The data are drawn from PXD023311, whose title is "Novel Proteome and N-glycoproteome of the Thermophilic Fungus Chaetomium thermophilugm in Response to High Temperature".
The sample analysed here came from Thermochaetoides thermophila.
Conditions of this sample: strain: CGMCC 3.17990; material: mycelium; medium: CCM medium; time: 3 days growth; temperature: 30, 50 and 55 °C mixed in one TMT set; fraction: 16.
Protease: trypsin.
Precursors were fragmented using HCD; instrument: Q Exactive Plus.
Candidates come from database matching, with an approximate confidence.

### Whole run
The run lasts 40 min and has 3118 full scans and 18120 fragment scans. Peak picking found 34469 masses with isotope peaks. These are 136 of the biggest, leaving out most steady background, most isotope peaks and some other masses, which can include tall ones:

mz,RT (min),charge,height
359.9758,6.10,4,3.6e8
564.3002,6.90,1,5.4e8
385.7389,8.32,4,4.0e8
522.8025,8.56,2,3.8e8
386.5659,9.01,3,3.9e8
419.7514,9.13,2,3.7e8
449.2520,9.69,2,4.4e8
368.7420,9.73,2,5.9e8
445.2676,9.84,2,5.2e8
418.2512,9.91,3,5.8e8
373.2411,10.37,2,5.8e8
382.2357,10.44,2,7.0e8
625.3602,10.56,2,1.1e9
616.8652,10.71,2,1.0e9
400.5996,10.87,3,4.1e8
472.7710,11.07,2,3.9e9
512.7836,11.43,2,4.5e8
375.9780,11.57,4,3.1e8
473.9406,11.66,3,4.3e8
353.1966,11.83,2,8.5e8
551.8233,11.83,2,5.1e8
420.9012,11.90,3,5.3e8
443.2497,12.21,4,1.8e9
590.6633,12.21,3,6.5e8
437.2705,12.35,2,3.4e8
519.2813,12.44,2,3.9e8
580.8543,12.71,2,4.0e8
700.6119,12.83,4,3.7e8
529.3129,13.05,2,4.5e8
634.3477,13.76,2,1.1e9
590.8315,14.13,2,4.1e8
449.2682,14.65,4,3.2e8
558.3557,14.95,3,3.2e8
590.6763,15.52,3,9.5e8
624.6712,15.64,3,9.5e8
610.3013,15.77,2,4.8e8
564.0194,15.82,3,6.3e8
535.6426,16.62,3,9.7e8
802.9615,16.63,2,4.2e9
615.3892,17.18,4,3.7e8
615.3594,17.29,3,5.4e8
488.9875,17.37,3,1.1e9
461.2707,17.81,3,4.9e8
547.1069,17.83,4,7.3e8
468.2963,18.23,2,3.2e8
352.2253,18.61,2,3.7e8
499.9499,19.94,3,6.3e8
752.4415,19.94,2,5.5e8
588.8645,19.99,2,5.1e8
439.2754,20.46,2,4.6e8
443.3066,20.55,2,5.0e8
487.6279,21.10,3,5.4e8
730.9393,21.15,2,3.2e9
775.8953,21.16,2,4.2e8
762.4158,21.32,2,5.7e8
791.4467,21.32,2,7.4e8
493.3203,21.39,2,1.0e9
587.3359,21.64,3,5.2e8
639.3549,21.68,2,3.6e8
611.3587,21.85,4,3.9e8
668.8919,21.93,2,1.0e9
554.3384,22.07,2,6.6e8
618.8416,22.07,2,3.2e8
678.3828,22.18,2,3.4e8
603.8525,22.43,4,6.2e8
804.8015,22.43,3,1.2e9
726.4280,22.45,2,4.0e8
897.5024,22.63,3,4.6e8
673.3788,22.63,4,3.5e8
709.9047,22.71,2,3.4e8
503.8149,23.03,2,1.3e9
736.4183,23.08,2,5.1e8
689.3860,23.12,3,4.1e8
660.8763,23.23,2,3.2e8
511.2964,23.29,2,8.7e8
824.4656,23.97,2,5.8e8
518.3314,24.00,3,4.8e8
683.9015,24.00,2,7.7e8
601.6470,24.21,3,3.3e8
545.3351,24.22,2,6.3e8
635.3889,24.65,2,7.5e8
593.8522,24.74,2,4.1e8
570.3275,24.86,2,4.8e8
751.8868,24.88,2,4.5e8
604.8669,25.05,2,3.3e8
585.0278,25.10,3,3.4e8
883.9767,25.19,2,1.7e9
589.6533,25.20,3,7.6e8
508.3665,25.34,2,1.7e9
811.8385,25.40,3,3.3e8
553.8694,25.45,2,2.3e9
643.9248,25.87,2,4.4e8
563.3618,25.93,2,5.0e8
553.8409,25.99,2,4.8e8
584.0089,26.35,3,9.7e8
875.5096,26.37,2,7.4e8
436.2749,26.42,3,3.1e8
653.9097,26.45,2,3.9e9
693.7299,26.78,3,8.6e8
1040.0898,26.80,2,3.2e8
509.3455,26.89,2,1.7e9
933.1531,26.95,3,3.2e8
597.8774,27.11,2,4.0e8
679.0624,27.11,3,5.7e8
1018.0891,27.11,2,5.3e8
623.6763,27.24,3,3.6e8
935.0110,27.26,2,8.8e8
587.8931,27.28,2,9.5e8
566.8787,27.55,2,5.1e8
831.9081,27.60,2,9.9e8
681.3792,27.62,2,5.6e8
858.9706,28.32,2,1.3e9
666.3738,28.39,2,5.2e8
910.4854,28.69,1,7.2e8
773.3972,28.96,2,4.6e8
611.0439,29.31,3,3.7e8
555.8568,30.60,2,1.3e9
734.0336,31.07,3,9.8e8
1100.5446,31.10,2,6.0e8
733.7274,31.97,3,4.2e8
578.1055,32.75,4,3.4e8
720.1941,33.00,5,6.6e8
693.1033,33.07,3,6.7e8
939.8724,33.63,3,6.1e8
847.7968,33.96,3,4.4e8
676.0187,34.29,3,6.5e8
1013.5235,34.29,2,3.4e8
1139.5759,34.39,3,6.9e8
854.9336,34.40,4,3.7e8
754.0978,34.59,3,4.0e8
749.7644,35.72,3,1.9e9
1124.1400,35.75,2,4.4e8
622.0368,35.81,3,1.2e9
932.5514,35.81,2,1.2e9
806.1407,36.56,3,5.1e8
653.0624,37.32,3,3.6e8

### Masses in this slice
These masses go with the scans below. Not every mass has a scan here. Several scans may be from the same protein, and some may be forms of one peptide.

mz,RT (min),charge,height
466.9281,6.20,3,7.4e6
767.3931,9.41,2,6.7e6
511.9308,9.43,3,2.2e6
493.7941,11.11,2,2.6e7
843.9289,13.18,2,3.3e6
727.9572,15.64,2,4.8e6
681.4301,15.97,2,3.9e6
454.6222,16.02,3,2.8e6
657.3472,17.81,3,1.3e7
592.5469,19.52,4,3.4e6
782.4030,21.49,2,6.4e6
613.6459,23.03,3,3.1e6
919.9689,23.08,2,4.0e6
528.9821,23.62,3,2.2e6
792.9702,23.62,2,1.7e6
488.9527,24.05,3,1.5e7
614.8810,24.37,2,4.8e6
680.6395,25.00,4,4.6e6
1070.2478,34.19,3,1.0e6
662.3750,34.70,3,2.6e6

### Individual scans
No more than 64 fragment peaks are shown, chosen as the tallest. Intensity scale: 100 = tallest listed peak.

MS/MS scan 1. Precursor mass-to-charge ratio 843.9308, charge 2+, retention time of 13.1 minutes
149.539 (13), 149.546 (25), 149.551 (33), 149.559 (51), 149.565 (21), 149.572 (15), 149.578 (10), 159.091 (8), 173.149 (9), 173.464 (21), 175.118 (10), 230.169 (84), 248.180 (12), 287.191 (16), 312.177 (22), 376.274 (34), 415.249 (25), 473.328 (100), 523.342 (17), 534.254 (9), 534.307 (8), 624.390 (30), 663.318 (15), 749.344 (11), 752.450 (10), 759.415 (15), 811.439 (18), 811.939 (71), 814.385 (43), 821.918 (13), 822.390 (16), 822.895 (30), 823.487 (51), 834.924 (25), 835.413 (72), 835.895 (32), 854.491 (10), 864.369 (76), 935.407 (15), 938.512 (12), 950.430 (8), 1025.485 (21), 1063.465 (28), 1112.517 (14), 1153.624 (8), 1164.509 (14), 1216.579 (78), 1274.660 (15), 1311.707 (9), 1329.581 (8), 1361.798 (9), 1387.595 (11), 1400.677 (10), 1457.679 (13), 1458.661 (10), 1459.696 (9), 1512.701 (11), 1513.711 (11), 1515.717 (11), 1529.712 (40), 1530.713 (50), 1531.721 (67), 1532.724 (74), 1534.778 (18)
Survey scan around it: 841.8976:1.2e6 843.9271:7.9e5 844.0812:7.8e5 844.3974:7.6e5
Annotated peaks:
- 376.274: y1 +K[TMT6plex]
- 523.342: y2 +F
- 624.390: y3 +T
- 752.450: y4 +Q
- 823.487: y5 +A
- 938.512: y6 +D
- 1400.677: y10
- 287.191: b1 +[TMT6plex]-G
- 534.254: b3 +SC[Carbamidomethyl]
- 749.344: b5 +SQ
- 864.369: b6 +D
- 935.407: b7 +A
- 1063.465: b8 +Q
- 1164.509: b9 +T
- 834.924: parent-H2O++
- 835.413: parent-NH3++
- 230.169: whole tag
Sequences that fit:
1. [TMT6plex]-GSC[Carbamidomethyl]SQDAQTFK[TMT6plex]: 0.99
Source protein: Glycosyl hydrolase (CTHT_0073320, G0SHT7, Chaetomium thermophilum)

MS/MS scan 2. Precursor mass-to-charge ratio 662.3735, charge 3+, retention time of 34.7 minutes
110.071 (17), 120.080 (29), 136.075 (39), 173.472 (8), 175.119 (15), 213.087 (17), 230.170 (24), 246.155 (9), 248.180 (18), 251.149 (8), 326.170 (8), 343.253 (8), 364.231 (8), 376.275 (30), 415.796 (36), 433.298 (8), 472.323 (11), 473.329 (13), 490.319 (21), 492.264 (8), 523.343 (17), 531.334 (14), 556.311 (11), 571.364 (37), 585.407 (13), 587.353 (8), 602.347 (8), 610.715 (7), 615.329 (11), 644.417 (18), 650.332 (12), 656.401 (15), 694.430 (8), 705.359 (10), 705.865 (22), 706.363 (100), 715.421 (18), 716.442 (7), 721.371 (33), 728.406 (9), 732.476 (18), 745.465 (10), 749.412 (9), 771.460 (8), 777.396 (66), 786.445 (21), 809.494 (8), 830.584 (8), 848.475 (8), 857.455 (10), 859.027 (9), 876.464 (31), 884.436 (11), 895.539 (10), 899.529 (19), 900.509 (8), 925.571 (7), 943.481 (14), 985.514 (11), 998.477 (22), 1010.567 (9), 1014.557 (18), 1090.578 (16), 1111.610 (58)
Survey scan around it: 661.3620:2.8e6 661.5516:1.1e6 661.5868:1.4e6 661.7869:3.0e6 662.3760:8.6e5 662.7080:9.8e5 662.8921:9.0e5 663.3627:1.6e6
Annotated peaks:
- 175.119: y1 +R
- 246.155: y2 +A
- 472.323: y4 +LL
- 585.407: y5 +I
- 732.476: y6 +F
- 895.539: y7 +Y
- 1010.567: y8 +D
- 1111.610: y9 +T
- 556.311: y9++
- 343.253: b1 +[TMT6plex]-I
- 531.334: b3 +ST
- 644.417: b4 +I
- 745.465: b5 +T
- 1090.578: b8 +ETD
- 120.080: immonium F
- 136.075: immonium Y
- 230.170: whole tag
Sequences that fit:
1. [TMT6plex]-ISTITETDYFILLAR: 0.99
Source protein: Importin N-terminal domain-containing protein (CTHT_0058700, G0SCX4, Chaetomium thermophilum)
Looks chimeric with: [TMT6plex]-FDVDAVPDLAQELGIR, 3+, precursor 663.03. Ions: b2 492.264, y5 587.353, b4 706.363, b5 777.396, y7 786.445, b6 876.464, y8 899.529, y9 1014.557

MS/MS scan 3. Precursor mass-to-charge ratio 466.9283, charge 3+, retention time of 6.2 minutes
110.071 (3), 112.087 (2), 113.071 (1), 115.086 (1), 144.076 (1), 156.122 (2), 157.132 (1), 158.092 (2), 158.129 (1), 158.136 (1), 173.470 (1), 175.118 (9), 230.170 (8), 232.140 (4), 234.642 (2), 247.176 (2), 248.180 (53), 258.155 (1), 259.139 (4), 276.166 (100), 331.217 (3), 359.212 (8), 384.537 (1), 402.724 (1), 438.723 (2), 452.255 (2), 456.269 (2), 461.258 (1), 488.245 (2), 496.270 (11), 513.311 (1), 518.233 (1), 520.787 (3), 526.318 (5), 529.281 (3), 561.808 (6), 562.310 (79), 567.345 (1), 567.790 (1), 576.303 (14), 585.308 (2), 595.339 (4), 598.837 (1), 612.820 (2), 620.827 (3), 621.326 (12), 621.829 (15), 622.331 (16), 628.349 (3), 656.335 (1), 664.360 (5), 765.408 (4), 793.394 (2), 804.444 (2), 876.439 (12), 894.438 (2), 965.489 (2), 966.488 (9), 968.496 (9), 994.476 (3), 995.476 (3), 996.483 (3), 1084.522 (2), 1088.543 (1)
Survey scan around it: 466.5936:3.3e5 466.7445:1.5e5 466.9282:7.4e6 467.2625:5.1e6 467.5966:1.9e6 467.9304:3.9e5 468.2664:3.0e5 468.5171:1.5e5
Annotated peaks: no ion series assigned
Sequences that fit: unknown

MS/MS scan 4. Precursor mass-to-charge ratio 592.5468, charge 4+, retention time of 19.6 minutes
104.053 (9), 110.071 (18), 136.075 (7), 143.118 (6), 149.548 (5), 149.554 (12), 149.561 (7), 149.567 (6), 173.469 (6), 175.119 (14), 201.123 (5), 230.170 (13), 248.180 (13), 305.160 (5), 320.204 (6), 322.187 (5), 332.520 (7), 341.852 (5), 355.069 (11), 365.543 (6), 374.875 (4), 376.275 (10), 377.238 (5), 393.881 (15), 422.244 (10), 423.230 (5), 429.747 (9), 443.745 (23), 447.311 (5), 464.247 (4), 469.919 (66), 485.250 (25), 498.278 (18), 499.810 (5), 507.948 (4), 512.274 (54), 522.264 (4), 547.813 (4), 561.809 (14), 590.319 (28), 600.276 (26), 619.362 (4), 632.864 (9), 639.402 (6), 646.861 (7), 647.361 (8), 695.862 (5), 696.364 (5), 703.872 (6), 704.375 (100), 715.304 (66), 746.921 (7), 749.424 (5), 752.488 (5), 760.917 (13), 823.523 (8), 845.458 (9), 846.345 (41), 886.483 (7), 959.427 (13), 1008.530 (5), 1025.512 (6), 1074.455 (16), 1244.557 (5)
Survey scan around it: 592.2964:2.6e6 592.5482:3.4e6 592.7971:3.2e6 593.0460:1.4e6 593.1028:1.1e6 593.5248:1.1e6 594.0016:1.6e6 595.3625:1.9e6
Annotated peaks:
- 175.119: y1 +R
- 322.187: y2 +F
- 485.250: y3 +Y
- 600.276: y4 +D
- 715.304: y5 +D
- 846.345: y6 +M
- 959.427: y7 +L
- 1074.455: y8 +D
- 1244.557: y10 +GI
- 749.424: b4
- 886.483: b5 +H
- 443.745: b5++
- 512.274: b6++ +H
- 341.852: b6+++
- 561.809: b7++ +V
- 374.875: b7+++
- 590.319: b8++ +G
- 393.881: b8+++
- 646.861: b9++ +I
- 704.375: b10++ +D
- 469.919: b10+++
- 760.917: b11++ +L
- 305.160: y2-NH3
- 695.862: b10-NH3++
- 104.053: immonium M
- 110.071: immonium H
- 136.075: immonium Y
- 230.170: whole tag
- 647.361: b9++ iso1
- 696.364: b10-NH3++ iso1
Sequences that fit:
1. [TMT6plex]-ERPHHHVGIDLMDDYFR selected as M+1: 0.99
Source protein: PDZ GRASP-type domain-containing protein (CTHT_0067440, G0SGT0, Chaetomium thermophilum)

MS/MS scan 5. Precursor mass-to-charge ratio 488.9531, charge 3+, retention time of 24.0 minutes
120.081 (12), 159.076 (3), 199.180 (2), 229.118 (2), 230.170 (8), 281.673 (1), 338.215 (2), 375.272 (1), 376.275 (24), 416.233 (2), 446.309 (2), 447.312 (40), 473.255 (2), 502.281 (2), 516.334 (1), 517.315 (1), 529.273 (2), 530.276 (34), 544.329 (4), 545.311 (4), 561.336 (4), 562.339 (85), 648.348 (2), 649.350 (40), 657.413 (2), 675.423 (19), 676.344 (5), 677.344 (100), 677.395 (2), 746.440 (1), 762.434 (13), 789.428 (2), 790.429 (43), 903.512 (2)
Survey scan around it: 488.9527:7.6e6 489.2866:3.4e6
Annotated peaks:
- 376.275: y1 +K[TMT6plex]
- 447.312: y2 +A
- 562.339: y3 +D
- 281.673: y3++
- 675.423: y4 +L
- 338.215: y4++
- 790.429: b6
- 903.512: b7 +L
- 544.329: y3-H2O
- 545.311: y3-NH3
- 657.413: y4-H2O
- 762.434: a6
- 229.118: internal LD
- 230.170: whole tag
Sequences that fit:
1. [TMT6plex]-M[Oxidation]ATAAVLDAK[TMT6plex]: 0.70
Source protein: Pentatricopeptide repeat domain-containing protein (CTHT_0005200, G0RY30, Chaetomium thermophilum), if the peptide is right

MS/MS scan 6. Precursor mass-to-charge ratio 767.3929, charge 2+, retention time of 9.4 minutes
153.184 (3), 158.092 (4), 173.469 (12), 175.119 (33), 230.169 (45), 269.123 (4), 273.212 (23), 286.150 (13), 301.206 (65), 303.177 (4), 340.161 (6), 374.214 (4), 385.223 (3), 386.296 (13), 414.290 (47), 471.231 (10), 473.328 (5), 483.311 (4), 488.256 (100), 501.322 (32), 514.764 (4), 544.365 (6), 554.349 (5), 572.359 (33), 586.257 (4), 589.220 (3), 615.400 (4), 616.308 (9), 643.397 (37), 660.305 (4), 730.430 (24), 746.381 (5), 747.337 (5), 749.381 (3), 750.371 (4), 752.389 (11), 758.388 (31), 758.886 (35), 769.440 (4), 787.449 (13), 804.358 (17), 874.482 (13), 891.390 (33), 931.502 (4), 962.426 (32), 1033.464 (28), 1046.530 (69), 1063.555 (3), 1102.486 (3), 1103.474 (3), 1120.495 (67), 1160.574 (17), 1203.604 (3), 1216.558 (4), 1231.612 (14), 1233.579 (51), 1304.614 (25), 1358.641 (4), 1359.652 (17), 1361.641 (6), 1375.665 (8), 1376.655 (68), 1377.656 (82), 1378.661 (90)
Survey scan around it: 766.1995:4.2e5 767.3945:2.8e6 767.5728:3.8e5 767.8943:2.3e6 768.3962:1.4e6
Annotated peaks:
- 175.119: y1 +R
- 303.177: y2 +Q
- 374.214: y3 +A
- 488.256: y4 +N
- 660.305: y6 +GD
- 747.337: y7 +S
- 804.358: y8 +G
- 891.390: y9 +S
- 962.426: y10 +A
- 1033.464: y11 +A
- 1120.495: y12 +S
- 1233.579: y13 +L
- 301.206: b1 +[TMT6plex]-A
- 414.290: b2 +L
- 501.322: b3 +S
- 572.359: b4 +A
- 643.397: b5 +A
- 730.430: b6 +S
- 787.449: b7 +G
- 874.482: b8 +S
- 931.502: b9 +G
- 1046.530: b10 +D
- 1160.574: b11 +N
- 1231.612: b12 +A
- 158.092: y1-NH3
- 286.150: y2-NH3
- 471.231: y4-NH3
- 586.257: y5-NH3
- 1102.486: y12-H2O
- 1103.474: y12-NH3
- 1216.558: y13-NH3
- 483.311: b3-H2O
- 554.349: b4-H2O
- 769.440: b7-H2O
- 273.212: a1
- 386.296: a2
- 473.328: a3
- 544.365: a4
- 615.400: a5
- 758.388: parent-H2O++
- 758.886: parent-NH3++
- 230.169: whole tag
Sequences that fit:
1. [TMT6plex]-ALSAASGSGDNAQR: 0.99
Source protein: Importin N-terminal domain-containing protein (CTHT_0058700, G0SCX4, Chaetomium thermophilum)

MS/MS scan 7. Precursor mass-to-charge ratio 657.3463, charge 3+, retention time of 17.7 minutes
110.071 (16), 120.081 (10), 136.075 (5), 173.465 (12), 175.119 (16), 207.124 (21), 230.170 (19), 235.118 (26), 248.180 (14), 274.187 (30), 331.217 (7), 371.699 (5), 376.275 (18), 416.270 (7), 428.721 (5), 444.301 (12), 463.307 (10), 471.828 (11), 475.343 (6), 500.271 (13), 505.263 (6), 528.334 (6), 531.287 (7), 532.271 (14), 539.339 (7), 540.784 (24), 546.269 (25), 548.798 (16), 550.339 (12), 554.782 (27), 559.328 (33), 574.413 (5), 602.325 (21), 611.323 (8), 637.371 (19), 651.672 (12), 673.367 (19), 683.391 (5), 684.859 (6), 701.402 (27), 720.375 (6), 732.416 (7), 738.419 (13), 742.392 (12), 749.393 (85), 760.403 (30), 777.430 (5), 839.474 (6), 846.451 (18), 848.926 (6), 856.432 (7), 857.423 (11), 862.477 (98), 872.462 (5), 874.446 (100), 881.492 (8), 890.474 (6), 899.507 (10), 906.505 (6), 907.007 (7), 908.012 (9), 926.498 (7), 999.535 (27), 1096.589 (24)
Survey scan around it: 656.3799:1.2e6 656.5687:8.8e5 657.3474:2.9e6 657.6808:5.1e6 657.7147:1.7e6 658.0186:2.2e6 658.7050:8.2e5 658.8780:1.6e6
Annotated peaks:
- 175.119: y1 +R
- 274.187: y2 +V
- 531.287: y4 +QE
- 602.325: y5 +A
- 749.393: y6 +F
- 862.477: y7 +L
- 999.535: y8 +H
- 500.271: y8++
- 1096.589: y9 +P
- 548.798: y9++
- 331.217: b1 +[TMT6plex]-T
- 444.301: b2 +I
- 559.328: b3 +D
- 673.367: b4 +N
- 760.403: b5 +S
- 874.446: b6 +N
- 554.782: b8++ +PH
- 611.323: b9++ +L
- 684.859: b10++ +F
- 720.375: b11++ +A
- 848.926: b13++ +QE
- 742.392: b5-H2O
- 856.432: b6-H2O
- 857.423: b6-NH3
- 546.269: b8-NH3++
- 846.451: a6
- 651.672: parent-NH3+++
- 207.124: internal PH-CO
- 235.118: internal PH
- 110.071: immonium H
- 120.081: immonium F
- 230.170: whole tag
Sequences that fit:
1. [TMT6plex]-TIDNSNPHLFAQEVR: 0.99
Source protein: PDZ GRASP-type domain-containing protein (CTHT_0067440, G0SGT0, Chaetomium thermophilum)

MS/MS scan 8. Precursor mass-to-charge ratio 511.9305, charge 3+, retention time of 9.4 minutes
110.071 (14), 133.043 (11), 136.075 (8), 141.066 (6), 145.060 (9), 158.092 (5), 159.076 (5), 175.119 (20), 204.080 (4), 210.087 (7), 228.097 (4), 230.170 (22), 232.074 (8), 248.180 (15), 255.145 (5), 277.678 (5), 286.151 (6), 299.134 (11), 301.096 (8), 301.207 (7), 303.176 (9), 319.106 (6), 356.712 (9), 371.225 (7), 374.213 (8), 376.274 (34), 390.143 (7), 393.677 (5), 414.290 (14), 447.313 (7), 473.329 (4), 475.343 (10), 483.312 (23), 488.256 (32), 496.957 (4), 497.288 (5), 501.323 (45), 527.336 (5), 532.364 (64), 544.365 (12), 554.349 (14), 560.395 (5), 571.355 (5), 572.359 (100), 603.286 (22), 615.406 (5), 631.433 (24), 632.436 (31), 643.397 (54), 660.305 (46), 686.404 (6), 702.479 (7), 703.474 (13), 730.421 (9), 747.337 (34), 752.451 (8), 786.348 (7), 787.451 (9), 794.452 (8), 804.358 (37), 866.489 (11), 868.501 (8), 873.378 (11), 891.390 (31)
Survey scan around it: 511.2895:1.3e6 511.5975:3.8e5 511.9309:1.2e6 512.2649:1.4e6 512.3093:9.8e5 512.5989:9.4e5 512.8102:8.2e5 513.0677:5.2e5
Same neutral mass as scan 6, in a different charge state and at about the same time. The peaks in common include scan 6's y1, y2, y3, y4, y6, y7, y8 and y9.
Annotated peaks:
- 175.119: y1 +R
- 303.176: y2 +Q
- 374.213: y3 +A
- 488.256: y4 +N
- 603.286: y5 +D
- 660.305: y6 +G
- 747.337: y7 +S
- 804.358: y8 +G
- 891.390: y9 +S
- 301.207: b1 +[TMT6plex]-A
- 414.290: b2 +L
- 501.323: b3 +S
- 572.359: b4 +A
- 643.397: b5 +A
- 787.451: b7 +SG
- 158.092: y1-NH3
- 286.151: y2-NH3
- 786.348: y8-H2O
- 393.677: y8-H2O++
- 873.378: y9-H2O
- 483.312: b3-H2O
- 554.349: b4-H2O
- 473.329: a3
- 544.365: a4
- 615.406: a5
- 141.066: internal SA-H2O
- 145.060: internal SG
- 159.076: internal SA
- 230.170: whole tag
Sequences that fit:
1. [TMT6plex]-ALSAASGSGDNAQR: 0.99
Source protein: Importin N-terminal domain-containing protein (CTHT_0058700, G0SCX4, Chaetomium thermophilum)

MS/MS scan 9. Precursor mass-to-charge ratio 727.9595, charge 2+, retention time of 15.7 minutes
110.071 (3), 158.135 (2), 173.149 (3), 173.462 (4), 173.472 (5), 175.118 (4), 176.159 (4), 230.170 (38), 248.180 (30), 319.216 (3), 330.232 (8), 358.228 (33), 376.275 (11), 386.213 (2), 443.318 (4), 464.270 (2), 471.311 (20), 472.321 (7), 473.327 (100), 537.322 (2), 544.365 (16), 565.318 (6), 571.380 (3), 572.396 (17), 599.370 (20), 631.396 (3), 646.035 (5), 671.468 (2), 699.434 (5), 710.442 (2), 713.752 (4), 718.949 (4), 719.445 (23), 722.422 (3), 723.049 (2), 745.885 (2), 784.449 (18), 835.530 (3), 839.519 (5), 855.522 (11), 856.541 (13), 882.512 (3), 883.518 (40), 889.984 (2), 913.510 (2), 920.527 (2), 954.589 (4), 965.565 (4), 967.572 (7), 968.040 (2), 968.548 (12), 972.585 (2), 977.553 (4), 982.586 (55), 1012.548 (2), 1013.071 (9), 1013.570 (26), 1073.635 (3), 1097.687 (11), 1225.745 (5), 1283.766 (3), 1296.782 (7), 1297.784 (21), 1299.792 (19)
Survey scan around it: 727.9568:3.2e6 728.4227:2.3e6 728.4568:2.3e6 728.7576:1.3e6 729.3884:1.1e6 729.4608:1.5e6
Annotated peaks:
- 376.275: y1 +K[TMT6plex]
- 473.327: y2 +P
- 572.396: y3 +V
- 671.468: y4 +V
- 856.541: y6 +QG
- 1097.687: y8 +IQ
- 358.228: b1 +[TMT6plex]-Q
- 471.311: b2 +I
- 599.370: b3 +Q
- 784.449: b5 +QG
- 883.518: b6 +V
- 982.586: b7 +V
- 839.519: y6-NH3
- 967.572: y7-NH3
- 965.565: b7-NH3
- 330.232: a1
- 443.318: a2
- 571.380: a3
- 855.522: a6
- 954.589: a7
- 718.949: parent-H2O++
- 719.445: parent-NH3++
- 230.170: whole tag
Sequences that fit:
1. [TMT6plex]-QIQQGVVPK[TMT6plex]: 0.99
Source protein: Pro-apoptotic serine protease NMA111 (CTHT_0039280, G0S3Y1, Chaetomium thermophilum)

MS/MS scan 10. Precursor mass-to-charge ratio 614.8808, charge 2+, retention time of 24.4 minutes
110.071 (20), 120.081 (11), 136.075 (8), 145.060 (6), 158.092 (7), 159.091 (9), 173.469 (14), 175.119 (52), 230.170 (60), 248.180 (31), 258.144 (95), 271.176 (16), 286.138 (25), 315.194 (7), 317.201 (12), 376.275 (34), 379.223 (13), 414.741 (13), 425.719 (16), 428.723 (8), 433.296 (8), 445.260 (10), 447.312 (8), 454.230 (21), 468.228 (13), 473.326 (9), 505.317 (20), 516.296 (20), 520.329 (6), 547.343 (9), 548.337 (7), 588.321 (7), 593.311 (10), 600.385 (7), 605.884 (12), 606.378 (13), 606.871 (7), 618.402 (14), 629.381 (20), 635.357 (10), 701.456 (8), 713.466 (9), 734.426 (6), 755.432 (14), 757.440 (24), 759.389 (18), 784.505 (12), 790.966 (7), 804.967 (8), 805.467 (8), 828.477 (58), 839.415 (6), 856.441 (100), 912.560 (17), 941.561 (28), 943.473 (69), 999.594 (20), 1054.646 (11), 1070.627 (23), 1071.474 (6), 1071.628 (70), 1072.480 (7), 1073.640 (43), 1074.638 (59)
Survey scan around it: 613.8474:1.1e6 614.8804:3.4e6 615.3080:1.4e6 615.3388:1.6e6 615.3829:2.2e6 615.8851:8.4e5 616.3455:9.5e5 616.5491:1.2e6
Annotated peaks:
- 175.119: y1 +R
- 600.385: y5
- 713.466: y6 +L
- 784.505: y7 +A
- 912.560: y8 +Q
- 317.201: b1 +[TMT6plex]-S
- 445.260: b2 +Q
- 516.296: b3 +A
- 629.381: b4 +L
- 757.440: b5 +Q
- 828.477: b6 +A
- 941.561: b7 +I
- 1054.646: b8 +L
- 158.092: y1-NH3
- 271.176: y2-NH3
- 230.170: whole tag
Sequences that fit:
1. [TMT6plex]-SQALQAILR: 0.99
Source protein: YEATS domain-containing protein (CTHT_0026540, G0S6K5, Chaetomium thermophilum)

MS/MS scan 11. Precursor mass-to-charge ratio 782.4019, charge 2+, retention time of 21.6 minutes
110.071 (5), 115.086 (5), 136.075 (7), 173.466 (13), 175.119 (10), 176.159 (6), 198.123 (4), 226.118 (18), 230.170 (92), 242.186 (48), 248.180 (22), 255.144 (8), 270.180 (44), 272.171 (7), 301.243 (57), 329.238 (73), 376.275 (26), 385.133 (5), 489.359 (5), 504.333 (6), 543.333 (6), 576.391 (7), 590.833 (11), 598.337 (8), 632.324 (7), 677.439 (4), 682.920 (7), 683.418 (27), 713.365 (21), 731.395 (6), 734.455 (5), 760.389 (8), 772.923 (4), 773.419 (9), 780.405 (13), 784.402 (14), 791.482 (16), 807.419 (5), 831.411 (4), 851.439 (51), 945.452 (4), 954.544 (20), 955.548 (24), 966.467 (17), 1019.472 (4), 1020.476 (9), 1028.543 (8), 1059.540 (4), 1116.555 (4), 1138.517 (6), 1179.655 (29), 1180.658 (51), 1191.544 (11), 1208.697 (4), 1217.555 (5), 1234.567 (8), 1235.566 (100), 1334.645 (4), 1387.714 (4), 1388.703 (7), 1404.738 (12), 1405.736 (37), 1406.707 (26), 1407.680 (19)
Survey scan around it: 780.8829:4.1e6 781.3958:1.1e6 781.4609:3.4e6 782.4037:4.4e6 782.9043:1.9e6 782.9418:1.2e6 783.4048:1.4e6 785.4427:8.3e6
Annotated peaks:
- 175.119: y1 +R
- 272.171: y2 +P
- 780.405: y6
- 851.439: y7 +A
- 966.467: y8 +D
- 1138.517: y10 +GD
- 1235.566: y11 +P
- 329.238: b1 +[TMT6plex]-V
- 598.337: b4 +PGD
- 713.365: b5 +D
- 784.402: b6 +A
- 255.144: y2-NH3
- 1217.555: y11-H2O
- 301.243: a1
- 385.133: internal PGDD
- 136.075: immonium Y
- 230.170: whole tag
Sequences that fit:
1. [TMT6plex]-VPGDDAPFYTPR: 0.99
Source protein: Glutamine-dependent NAD(+) synthetase (CTHT_0066730, G0SGL2, Chaetomium thermophilum)

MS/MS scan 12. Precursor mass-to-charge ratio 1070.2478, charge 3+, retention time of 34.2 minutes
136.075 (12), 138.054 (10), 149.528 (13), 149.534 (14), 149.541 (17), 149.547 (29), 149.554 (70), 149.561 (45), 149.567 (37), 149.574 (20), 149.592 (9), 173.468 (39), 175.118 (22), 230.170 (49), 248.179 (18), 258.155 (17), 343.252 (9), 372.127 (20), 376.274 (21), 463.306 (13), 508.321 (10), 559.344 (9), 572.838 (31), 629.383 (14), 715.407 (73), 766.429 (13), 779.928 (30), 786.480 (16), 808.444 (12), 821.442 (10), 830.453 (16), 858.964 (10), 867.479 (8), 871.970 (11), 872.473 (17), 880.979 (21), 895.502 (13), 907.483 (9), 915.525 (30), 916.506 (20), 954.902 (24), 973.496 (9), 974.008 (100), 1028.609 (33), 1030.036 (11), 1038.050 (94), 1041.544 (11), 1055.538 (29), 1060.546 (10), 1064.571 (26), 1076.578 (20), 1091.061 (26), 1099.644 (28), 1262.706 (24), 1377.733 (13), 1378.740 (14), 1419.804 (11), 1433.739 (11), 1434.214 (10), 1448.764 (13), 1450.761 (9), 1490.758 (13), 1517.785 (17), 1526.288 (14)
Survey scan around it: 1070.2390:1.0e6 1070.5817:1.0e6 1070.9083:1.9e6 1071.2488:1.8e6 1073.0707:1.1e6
Annotated peaks:
- 175.118: y1 +R
- 786.480: y7
- 915.525: y8 +E
- 1028.609: y9 +I
- 1099.644: y10 +A
- 1262.706: y11 +Y
- 1377.733: y12 +D
- 1448.764: y13 +A
- 1433.739: y23++
- 343.252: b1 +[TMT6plex]-L
- 508.321: b4++ +WK[TMT6plex]E
- 572.838: b5++ +E
- 629.383: b6++ +I
- 715.407: b8++ +GD
- 779.928: b9++ +E
- 830.453: b10++ +T
- 880.979: b11++ +T
- 974.008: b13++ +AD
- 1055.538: b14++ +Y
- 1091.061: b15++ +A
- 821.442: b10-H2O++
- 871.970: b11-H2O++
- 907.483: b12-H2O++
- 1064.571: parent-NH3+++
- 136.075: immonium Y
- 230.170: whole tag
- 872.473: b11-H2O++ iso1
- 1378.740: y12 iso1
Sequences that fit:
1. [TMT6plex]-LWK[TMT6plex]EEIGDETTADYAIENSLLALR: 0.90
Source protein: Importin N-terminal domain-containing protein (CTHT_0058700, G0SCX4, Chaetomium thermophilum)

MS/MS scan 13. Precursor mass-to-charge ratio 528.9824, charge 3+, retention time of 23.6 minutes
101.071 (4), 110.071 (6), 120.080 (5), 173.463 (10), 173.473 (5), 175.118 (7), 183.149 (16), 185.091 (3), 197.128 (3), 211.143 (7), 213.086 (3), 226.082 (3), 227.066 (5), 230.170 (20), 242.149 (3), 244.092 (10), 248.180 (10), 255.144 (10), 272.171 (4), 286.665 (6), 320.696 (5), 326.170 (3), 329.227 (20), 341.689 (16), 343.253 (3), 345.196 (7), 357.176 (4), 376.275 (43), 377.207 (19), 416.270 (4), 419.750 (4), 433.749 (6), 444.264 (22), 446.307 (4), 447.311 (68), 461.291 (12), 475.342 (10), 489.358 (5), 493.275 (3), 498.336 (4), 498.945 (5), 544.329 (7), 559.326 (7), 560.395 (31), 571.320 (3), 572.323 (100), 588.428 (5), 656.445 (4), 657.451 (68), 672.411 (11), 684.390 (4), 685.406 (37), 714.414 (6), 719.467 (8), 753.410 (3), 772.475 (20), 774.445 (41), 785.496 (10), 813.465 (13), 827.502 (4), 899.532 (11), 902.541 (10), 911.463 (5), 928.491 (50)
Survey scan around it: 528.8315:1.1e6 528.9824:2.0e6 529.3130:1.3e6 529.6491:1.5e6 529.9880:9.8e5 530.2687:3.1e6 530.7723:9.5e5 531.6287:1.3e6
Annotated peaks:
- 376.275: y1 +K[TMT6plex]
- 447.311: y2 +A
- 560.395: y3 +L
- 657.451: y4 +P
- 329.227: y4++
- 772.475: y5 +D
- 345.196: b1 +[TMT6plex]-D
- 444.264: b2 +V
- 572.323: b3 +Q
- 685.406: b4 +I
- 813.465: b5 +Q
- 928.491: b6 +D
- 911.463: b6-NH3
- 416.270: a2
- 544.329: a3
- 183.149: internal PL-CO
- 185.091: internal DP-CO
- 211.143: internal PL
- 213.086: internal DP
- 242.149: internal QI
- 244.092: internal QD
- 326.170: internal DPL
- 357.176: internal IQD
- 101.071: immonium Q
- 230.170: whole tag
Sequences that fit:
1. [TMT6plex]-DVQIQDPLAK[TMT6plex]: 0.99
Source protein: Importin N-terminal domain-containing protein (CTHT_0058700, G0SCX4, Chaetomium thermophilum)

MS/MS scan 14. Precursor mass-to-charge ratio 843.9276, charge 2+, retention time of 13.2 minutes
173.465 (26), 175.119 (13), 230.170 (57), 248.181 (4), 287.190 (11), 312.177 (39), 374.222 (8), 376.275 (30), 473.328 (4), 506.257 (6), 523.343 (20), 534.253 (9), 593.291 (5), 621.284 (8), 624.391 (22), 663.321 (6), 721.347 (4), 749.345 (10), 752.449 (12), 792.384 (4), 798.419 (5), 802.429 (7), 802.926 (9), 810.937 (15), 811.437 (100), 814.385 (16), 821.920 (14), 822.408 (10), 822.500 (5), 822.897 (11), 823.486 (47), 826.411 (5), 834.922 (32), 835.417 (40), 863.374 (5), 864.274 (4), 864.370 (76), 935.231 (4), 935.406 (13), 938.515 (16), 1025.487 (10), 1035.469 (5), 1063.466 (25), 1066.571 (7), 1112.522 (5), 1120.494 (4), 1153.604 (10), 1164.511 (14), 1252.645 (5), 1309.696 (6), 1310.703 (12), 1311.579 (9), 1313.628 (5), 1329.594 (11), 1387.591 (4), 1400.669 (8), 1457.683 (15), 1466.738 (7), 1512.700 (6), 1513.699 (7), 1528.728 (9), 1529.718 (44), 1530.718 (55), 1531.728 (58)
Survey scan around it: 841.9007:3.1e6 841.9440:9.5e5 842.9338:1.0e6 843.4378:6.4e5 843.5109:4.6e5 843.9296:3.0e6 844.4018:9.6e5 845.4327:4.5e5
Same precursor as scan 1 and at about the same time. Shared peaks include scan 1's b9, y1, y2, y3, y4, y5, y6 and y10.
Annotated peaks:
- 376.275: y1 +K[TMT6plex]
- 523.343: y2 +F
- 624.391: y3 +T
- 752.449: y4 +Q
- 823.486: y5 +A
- 938.515: y6 +D
- 1066.571: y7 +Q
- 1153.604: y8 +S
- 1313.628: y9 +C[Carbamidomethyl]
- 1400.669: y10 +S
- 287.190: b1 +[TMT6plex]-G
- 374.222: b2 +S
- 534.253: b3 +C[Carbamidomethyl]
- 621.284: b4 +S
- 749.345: b5 +Q
- 864.370: b6 +D
- 935.406: b7 +A
- 1063.466: b8 +Q
- 1164.511: b9 +T
- 1311.579: b10 +F
- 506.257: a3
- 593.291: a4
- 721.347: a5
- 1035.469: a8
- 834.922: parent-H2O++
- 835.417: parent-NH3++
- 230.170: whole tag
Sequences that fit:
1. [TMT6plex]-GSC[Carbamidomethyl]SQDAQTFK[TMT6plex]: 0.99
Source protein: Glycosyl hydrolase (CTHT_0073320, G0SHT7, Chaetomium thermophilum)

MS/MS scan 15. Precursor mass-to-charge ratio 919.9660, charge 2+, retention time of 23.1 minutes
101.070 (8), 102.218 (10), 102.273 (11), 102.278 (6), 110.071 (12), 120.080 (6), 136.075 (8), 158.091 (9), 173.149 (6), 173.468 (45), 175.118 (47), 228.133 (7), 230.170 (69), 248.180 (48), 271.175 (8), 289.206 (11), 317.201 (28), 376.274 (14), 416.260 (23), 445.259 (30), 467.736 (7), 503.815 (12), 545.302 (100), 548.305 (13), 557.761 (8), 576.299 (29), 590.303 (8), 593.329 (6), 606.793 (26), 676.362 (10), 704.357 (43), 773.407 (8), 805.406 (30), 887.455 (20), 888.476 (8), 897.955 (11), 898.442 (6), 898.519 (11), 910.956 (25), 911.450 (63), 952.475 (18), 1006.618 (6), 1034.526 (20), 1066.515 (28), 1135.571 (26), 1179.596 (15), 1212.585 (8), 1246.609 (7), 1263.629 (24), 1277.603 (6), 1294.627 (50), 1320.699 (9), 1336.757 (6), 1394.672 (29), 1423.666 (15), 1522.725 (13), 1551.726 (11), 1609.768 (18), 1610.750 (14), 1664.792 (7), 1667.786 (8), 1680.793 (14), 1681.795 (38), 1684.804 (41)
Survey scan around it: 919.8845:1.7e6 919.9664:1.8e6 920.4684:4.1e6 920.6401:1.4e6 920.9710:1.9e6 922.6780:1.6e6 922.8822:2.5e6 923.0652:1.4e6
Annotated peaks:
- 175.118: y1 +R
- 416.260: y3 +QI
- 545.302: y4 +E
- 773.407: y6 +LD
- 887.455: y7 +N
- 1034.526: y8 +F
- 1135.571: y9 +T
- 1263.629: y10 +Q
- 1394.672: y11 +M
- 1522.725: y12 +Q
- 317.201: b1 +[TMT6plex]-S
- 445.259: b2 +Q
- 576.299: b3 +M
- 704.357: b4 +Q
- 805.406: b5 +T
- 952.475: b6 +F
- 1066.515: b7 +N
- 1179.596: b8 +L
- 1294.627: b9 +D
- 1423.666: b10 +E
- 1551.726: b11 +Q
- 158.091: y1-NH3
- 271.175: y2-NH3
- 1246.609: y10-NH3
- 1277.603: b9-NH3
- 289.206: a1
- 548.305: a3
- 676.362: a4
- 910.956: parent-H2O++
- 911.450: parent-NH3++
- 228.133: internal NL
- 101.070: immonium Q
- 120.080: immonium F
- 230.170: whole tag
Sequences that fit:
1. [TMT6plex]-SQMQTFNLDEQIR: 0.99
Source protein: Putative pre-mRNA splicing factor (CTHT_0011550, G0S0X2, Chaetomium thermophilum)

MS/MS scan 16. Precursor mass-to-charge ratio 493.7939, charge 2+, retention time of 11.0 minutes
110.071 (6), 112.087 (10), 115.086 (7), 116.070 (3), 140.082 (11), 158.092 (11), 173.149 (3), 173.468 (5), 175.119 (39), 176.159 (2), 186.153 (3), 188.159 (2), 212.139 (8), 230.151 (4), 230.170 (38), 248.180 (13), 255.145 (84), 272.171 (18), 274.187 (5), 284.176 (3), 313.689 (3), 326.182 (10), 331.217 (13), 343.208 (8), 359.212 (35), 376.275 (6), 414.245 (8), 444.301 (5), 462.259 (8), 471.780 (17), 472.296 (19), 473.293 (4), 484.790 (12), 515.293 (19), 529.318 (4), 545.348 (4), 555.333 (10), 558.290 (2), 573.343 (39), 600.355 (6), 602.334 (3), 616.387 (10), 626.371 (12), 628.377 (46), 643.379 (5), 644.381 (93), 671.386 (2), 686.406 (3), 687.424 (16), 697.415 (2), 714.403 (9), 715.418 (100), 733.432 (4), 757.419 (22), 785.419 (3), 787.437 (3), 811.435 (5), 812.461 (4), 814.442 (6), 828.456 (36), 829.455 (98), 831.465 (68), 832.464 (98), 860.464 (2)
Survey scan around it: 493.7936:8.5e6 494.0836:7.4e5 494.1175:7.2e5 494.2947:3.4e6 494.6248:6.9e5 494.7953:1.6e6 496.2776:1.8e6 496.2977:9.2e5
Annotated peaks:
- 175.119: y1 +R
- 272.171: y2 +P
- 343.208: y3 +A
- 414.245: y4 +A
- 515.293: y5 +T
- 628.377: y6 +L
- 359.212: b1 +[TMT6plex]-E
- 472.296: b2 +L
- 573.343: b3 +T
- 644.381: b4 +A
- 715.418: b5 +A
- 158.092: y1-NH3
- 255.145: y2-NH3
- 326.182: y3-NH3
- 555.333: b3-H2O
- 626.371: b4-H2O
- 331.217: a1
- 444.301: a2
- 545.348: a3
- 616.387: a4
- 687.424: a5
- 484.790: parent-H2O++
- 112.087: immonium R-NH3
- 230.170: whole tag
Sequences that fit:
1. [TMT6plex]-ELTAAPR: 0.99
Source protein: Gamma subunit-like protein (CTHT_0045210, G0S9B3, Chaetomium thermophilum)

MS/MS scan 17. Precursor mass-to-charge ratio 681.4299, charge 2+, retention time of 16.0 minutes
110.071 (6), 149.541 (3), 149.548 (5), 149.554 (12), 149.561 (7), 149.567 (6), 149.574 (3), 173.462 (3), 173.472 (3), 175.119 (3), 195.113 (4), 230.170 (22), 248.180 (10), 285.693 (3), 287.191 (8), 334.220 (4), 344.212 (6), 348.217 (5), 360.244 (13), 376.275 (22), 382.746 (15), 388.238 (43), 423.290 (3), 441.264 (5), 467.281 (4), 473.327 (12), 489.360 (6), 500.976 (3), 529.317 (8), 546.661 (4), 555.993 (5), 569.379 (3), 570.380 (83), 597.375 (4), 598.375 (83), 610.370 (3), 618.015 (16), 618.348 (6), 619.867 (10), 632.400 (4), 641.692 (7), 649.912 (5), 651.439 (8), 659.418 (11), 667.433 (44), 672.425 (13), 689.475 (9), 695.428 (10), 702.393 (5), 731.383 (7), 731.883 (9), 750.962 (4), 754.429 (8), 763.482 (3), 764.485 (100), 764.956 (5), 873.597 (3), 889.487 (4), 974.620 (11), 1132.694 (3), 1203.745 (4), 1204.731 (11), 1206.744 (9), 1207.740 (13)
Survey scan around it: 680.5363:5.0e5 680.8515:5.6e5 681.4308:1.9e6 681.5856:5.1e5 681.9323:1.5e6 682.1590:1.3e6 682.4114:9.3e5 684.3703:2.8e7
Annotated peaks:
- 376.275: y1 +K[TMT6plex]
- 473.327: y2 +P
- 570.380: y3 +P
- 667.433: y4 +P
- 334.220: y4++
- 764.485: y5 +P
- 382.746: y5++
- 974.620: y7 +PL
- 287.191: b1 +[TMT6plex]-G
- 388.238: b2 +T
- 598.375: b4 +PL
- 695.428: b5 +P
- 467.281: b3-H2O
- 360.244: a2
- 672.425: parent-H2O++
- 195.113: internal PP
- 230.170: whole tag
Sequences that fit:
1. [TMT6plex]-GTPLPPPPK[TMT6plex]: 0.99
Source protein: PDZ GRASP-type domain-containing protein (CTHT_0067440, G0SGT0, Chaetomium thermophilum)

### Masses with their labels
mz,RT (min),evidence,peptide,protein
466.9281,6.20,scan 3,unknown,-
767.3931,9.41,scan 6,[TMT6plex]-ALSAASGSGDNAQR,Importin N-terminal domain-containing protein (G0SCX4)
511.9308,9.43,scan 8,[TMT6plex]-ALSAASGSGDNAQR,Importin N-terminal domain-containing protein (G0SCX4)
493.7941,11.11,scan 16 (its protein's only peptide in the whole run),[TMT6plex]-ELTAAPR,Gamma subunit-like protein (G0S9B3) (rests on one peptide)
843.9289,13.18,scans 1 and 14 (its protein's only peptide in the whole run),[TMT6plex]-GSC[Carbamidomethyl]SQDAQTFK[TMT6plex],Glycosyl hydrolase (G0SHT7) (rests on one peptide)
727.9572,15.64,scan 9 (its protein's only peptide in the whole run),[TMT6plex]-QIQQGVVPK[TMT6plex],Pro-apoptotic serine protease NMA111 (G0S3Y1) (rests on one peptide)
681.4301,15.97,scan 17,[TMT6plex]-GTPLPPPPK[TMT6plex],PDZ GRASP-type domain-containing protein (G0SGT0)
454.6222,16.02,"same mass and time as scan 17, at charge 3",[TMT6plex]-GTPLPPPPK[TMT6plex],PDZ GRASP-type domain-containing protein (G0SGT0)
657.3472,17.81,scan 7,[TMT6plex]-TIDNSNPHLFAQEVR,PDZ GRASP-type domain-containing protein (G0SGT0)
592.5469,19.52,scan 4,[TMT6plex]-ERPHHHVGIDLMDDYFR selected as M+1,PDZ GRASP-type domain-containing protein (G0SGT0)
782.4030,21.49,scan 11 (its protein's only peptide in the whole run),[TMT6plex]-VPGDDAPFYTPR,Glutamine-dependent NAD(+) synthetase (G0SGL2) (rests on one peptide)
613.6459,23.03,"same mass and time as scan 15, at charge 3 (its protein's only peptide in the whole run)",[TMT6plex]-SQMQTFNLDEQIR,Putative pre-mRNA splicing factor (G0S0X2) (rests on one peptide)
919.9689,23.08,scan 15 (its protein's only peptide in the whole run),[TMT6plex]-SQMQTFNLDEQIR,Putative pre-mRNA splicing factor (G0S0X2) (rests on one peptide)
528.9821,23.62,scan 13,[TMT6plex]-DVQIQDPLAK[TMT6plex],Importin N-terminal domain-containing protein (G0SCX4)
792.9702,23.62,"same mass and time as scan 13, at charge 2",[TMT6plex]-DVQIQDPLAK[TMT6plex],Importin N-terminal domain-containing protein (G0SCX4)
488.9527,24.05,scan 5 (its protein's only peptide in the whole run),[TMT6plex]-M[Oxidation]ATAAVLDAK[TMT6plex] (uncertain),"Pentatricopeptide repeat domain-containing protein (G0RY30), if the peptide is right (rests on one peptide)"
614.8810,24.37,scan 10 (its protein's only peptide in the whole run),[TMT6plex]-SQALQAILR,YEATS domain-containing protein (G0S6K5) (rests on one peptide)
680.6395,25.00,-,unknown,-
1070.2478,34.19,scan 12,[TMT6plex]-LWK[TMT6plex]EEIGDETTADYAIENSLLALR,Importin N-terminal domain-containing protein (G0SCX4)
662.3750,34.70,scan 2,[TMT6plex]-ISTITETDYFILLAR,Importin N-terminal domain-containing protein (G0SCX4)

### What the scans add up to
- Scans 2, 6, 8, 12 and 13: 4 peptides of Importin N-terminal domain-containing protein (CTHT_0058700, G0SCX4, Chaetomium thermophilum). These scans cover residues 22-35, 209-232, 521-530 and 854-868 of its 1045 residues.
- Scans 4, 7 and 17: 3 peptides of PDZ GRASP-type domain-containing protein (CTHT_0067440, G0SGT0, Chaetomium thermophilum). These scans cover residues 55-69, 279-295 and 312-320 of its 357 residues.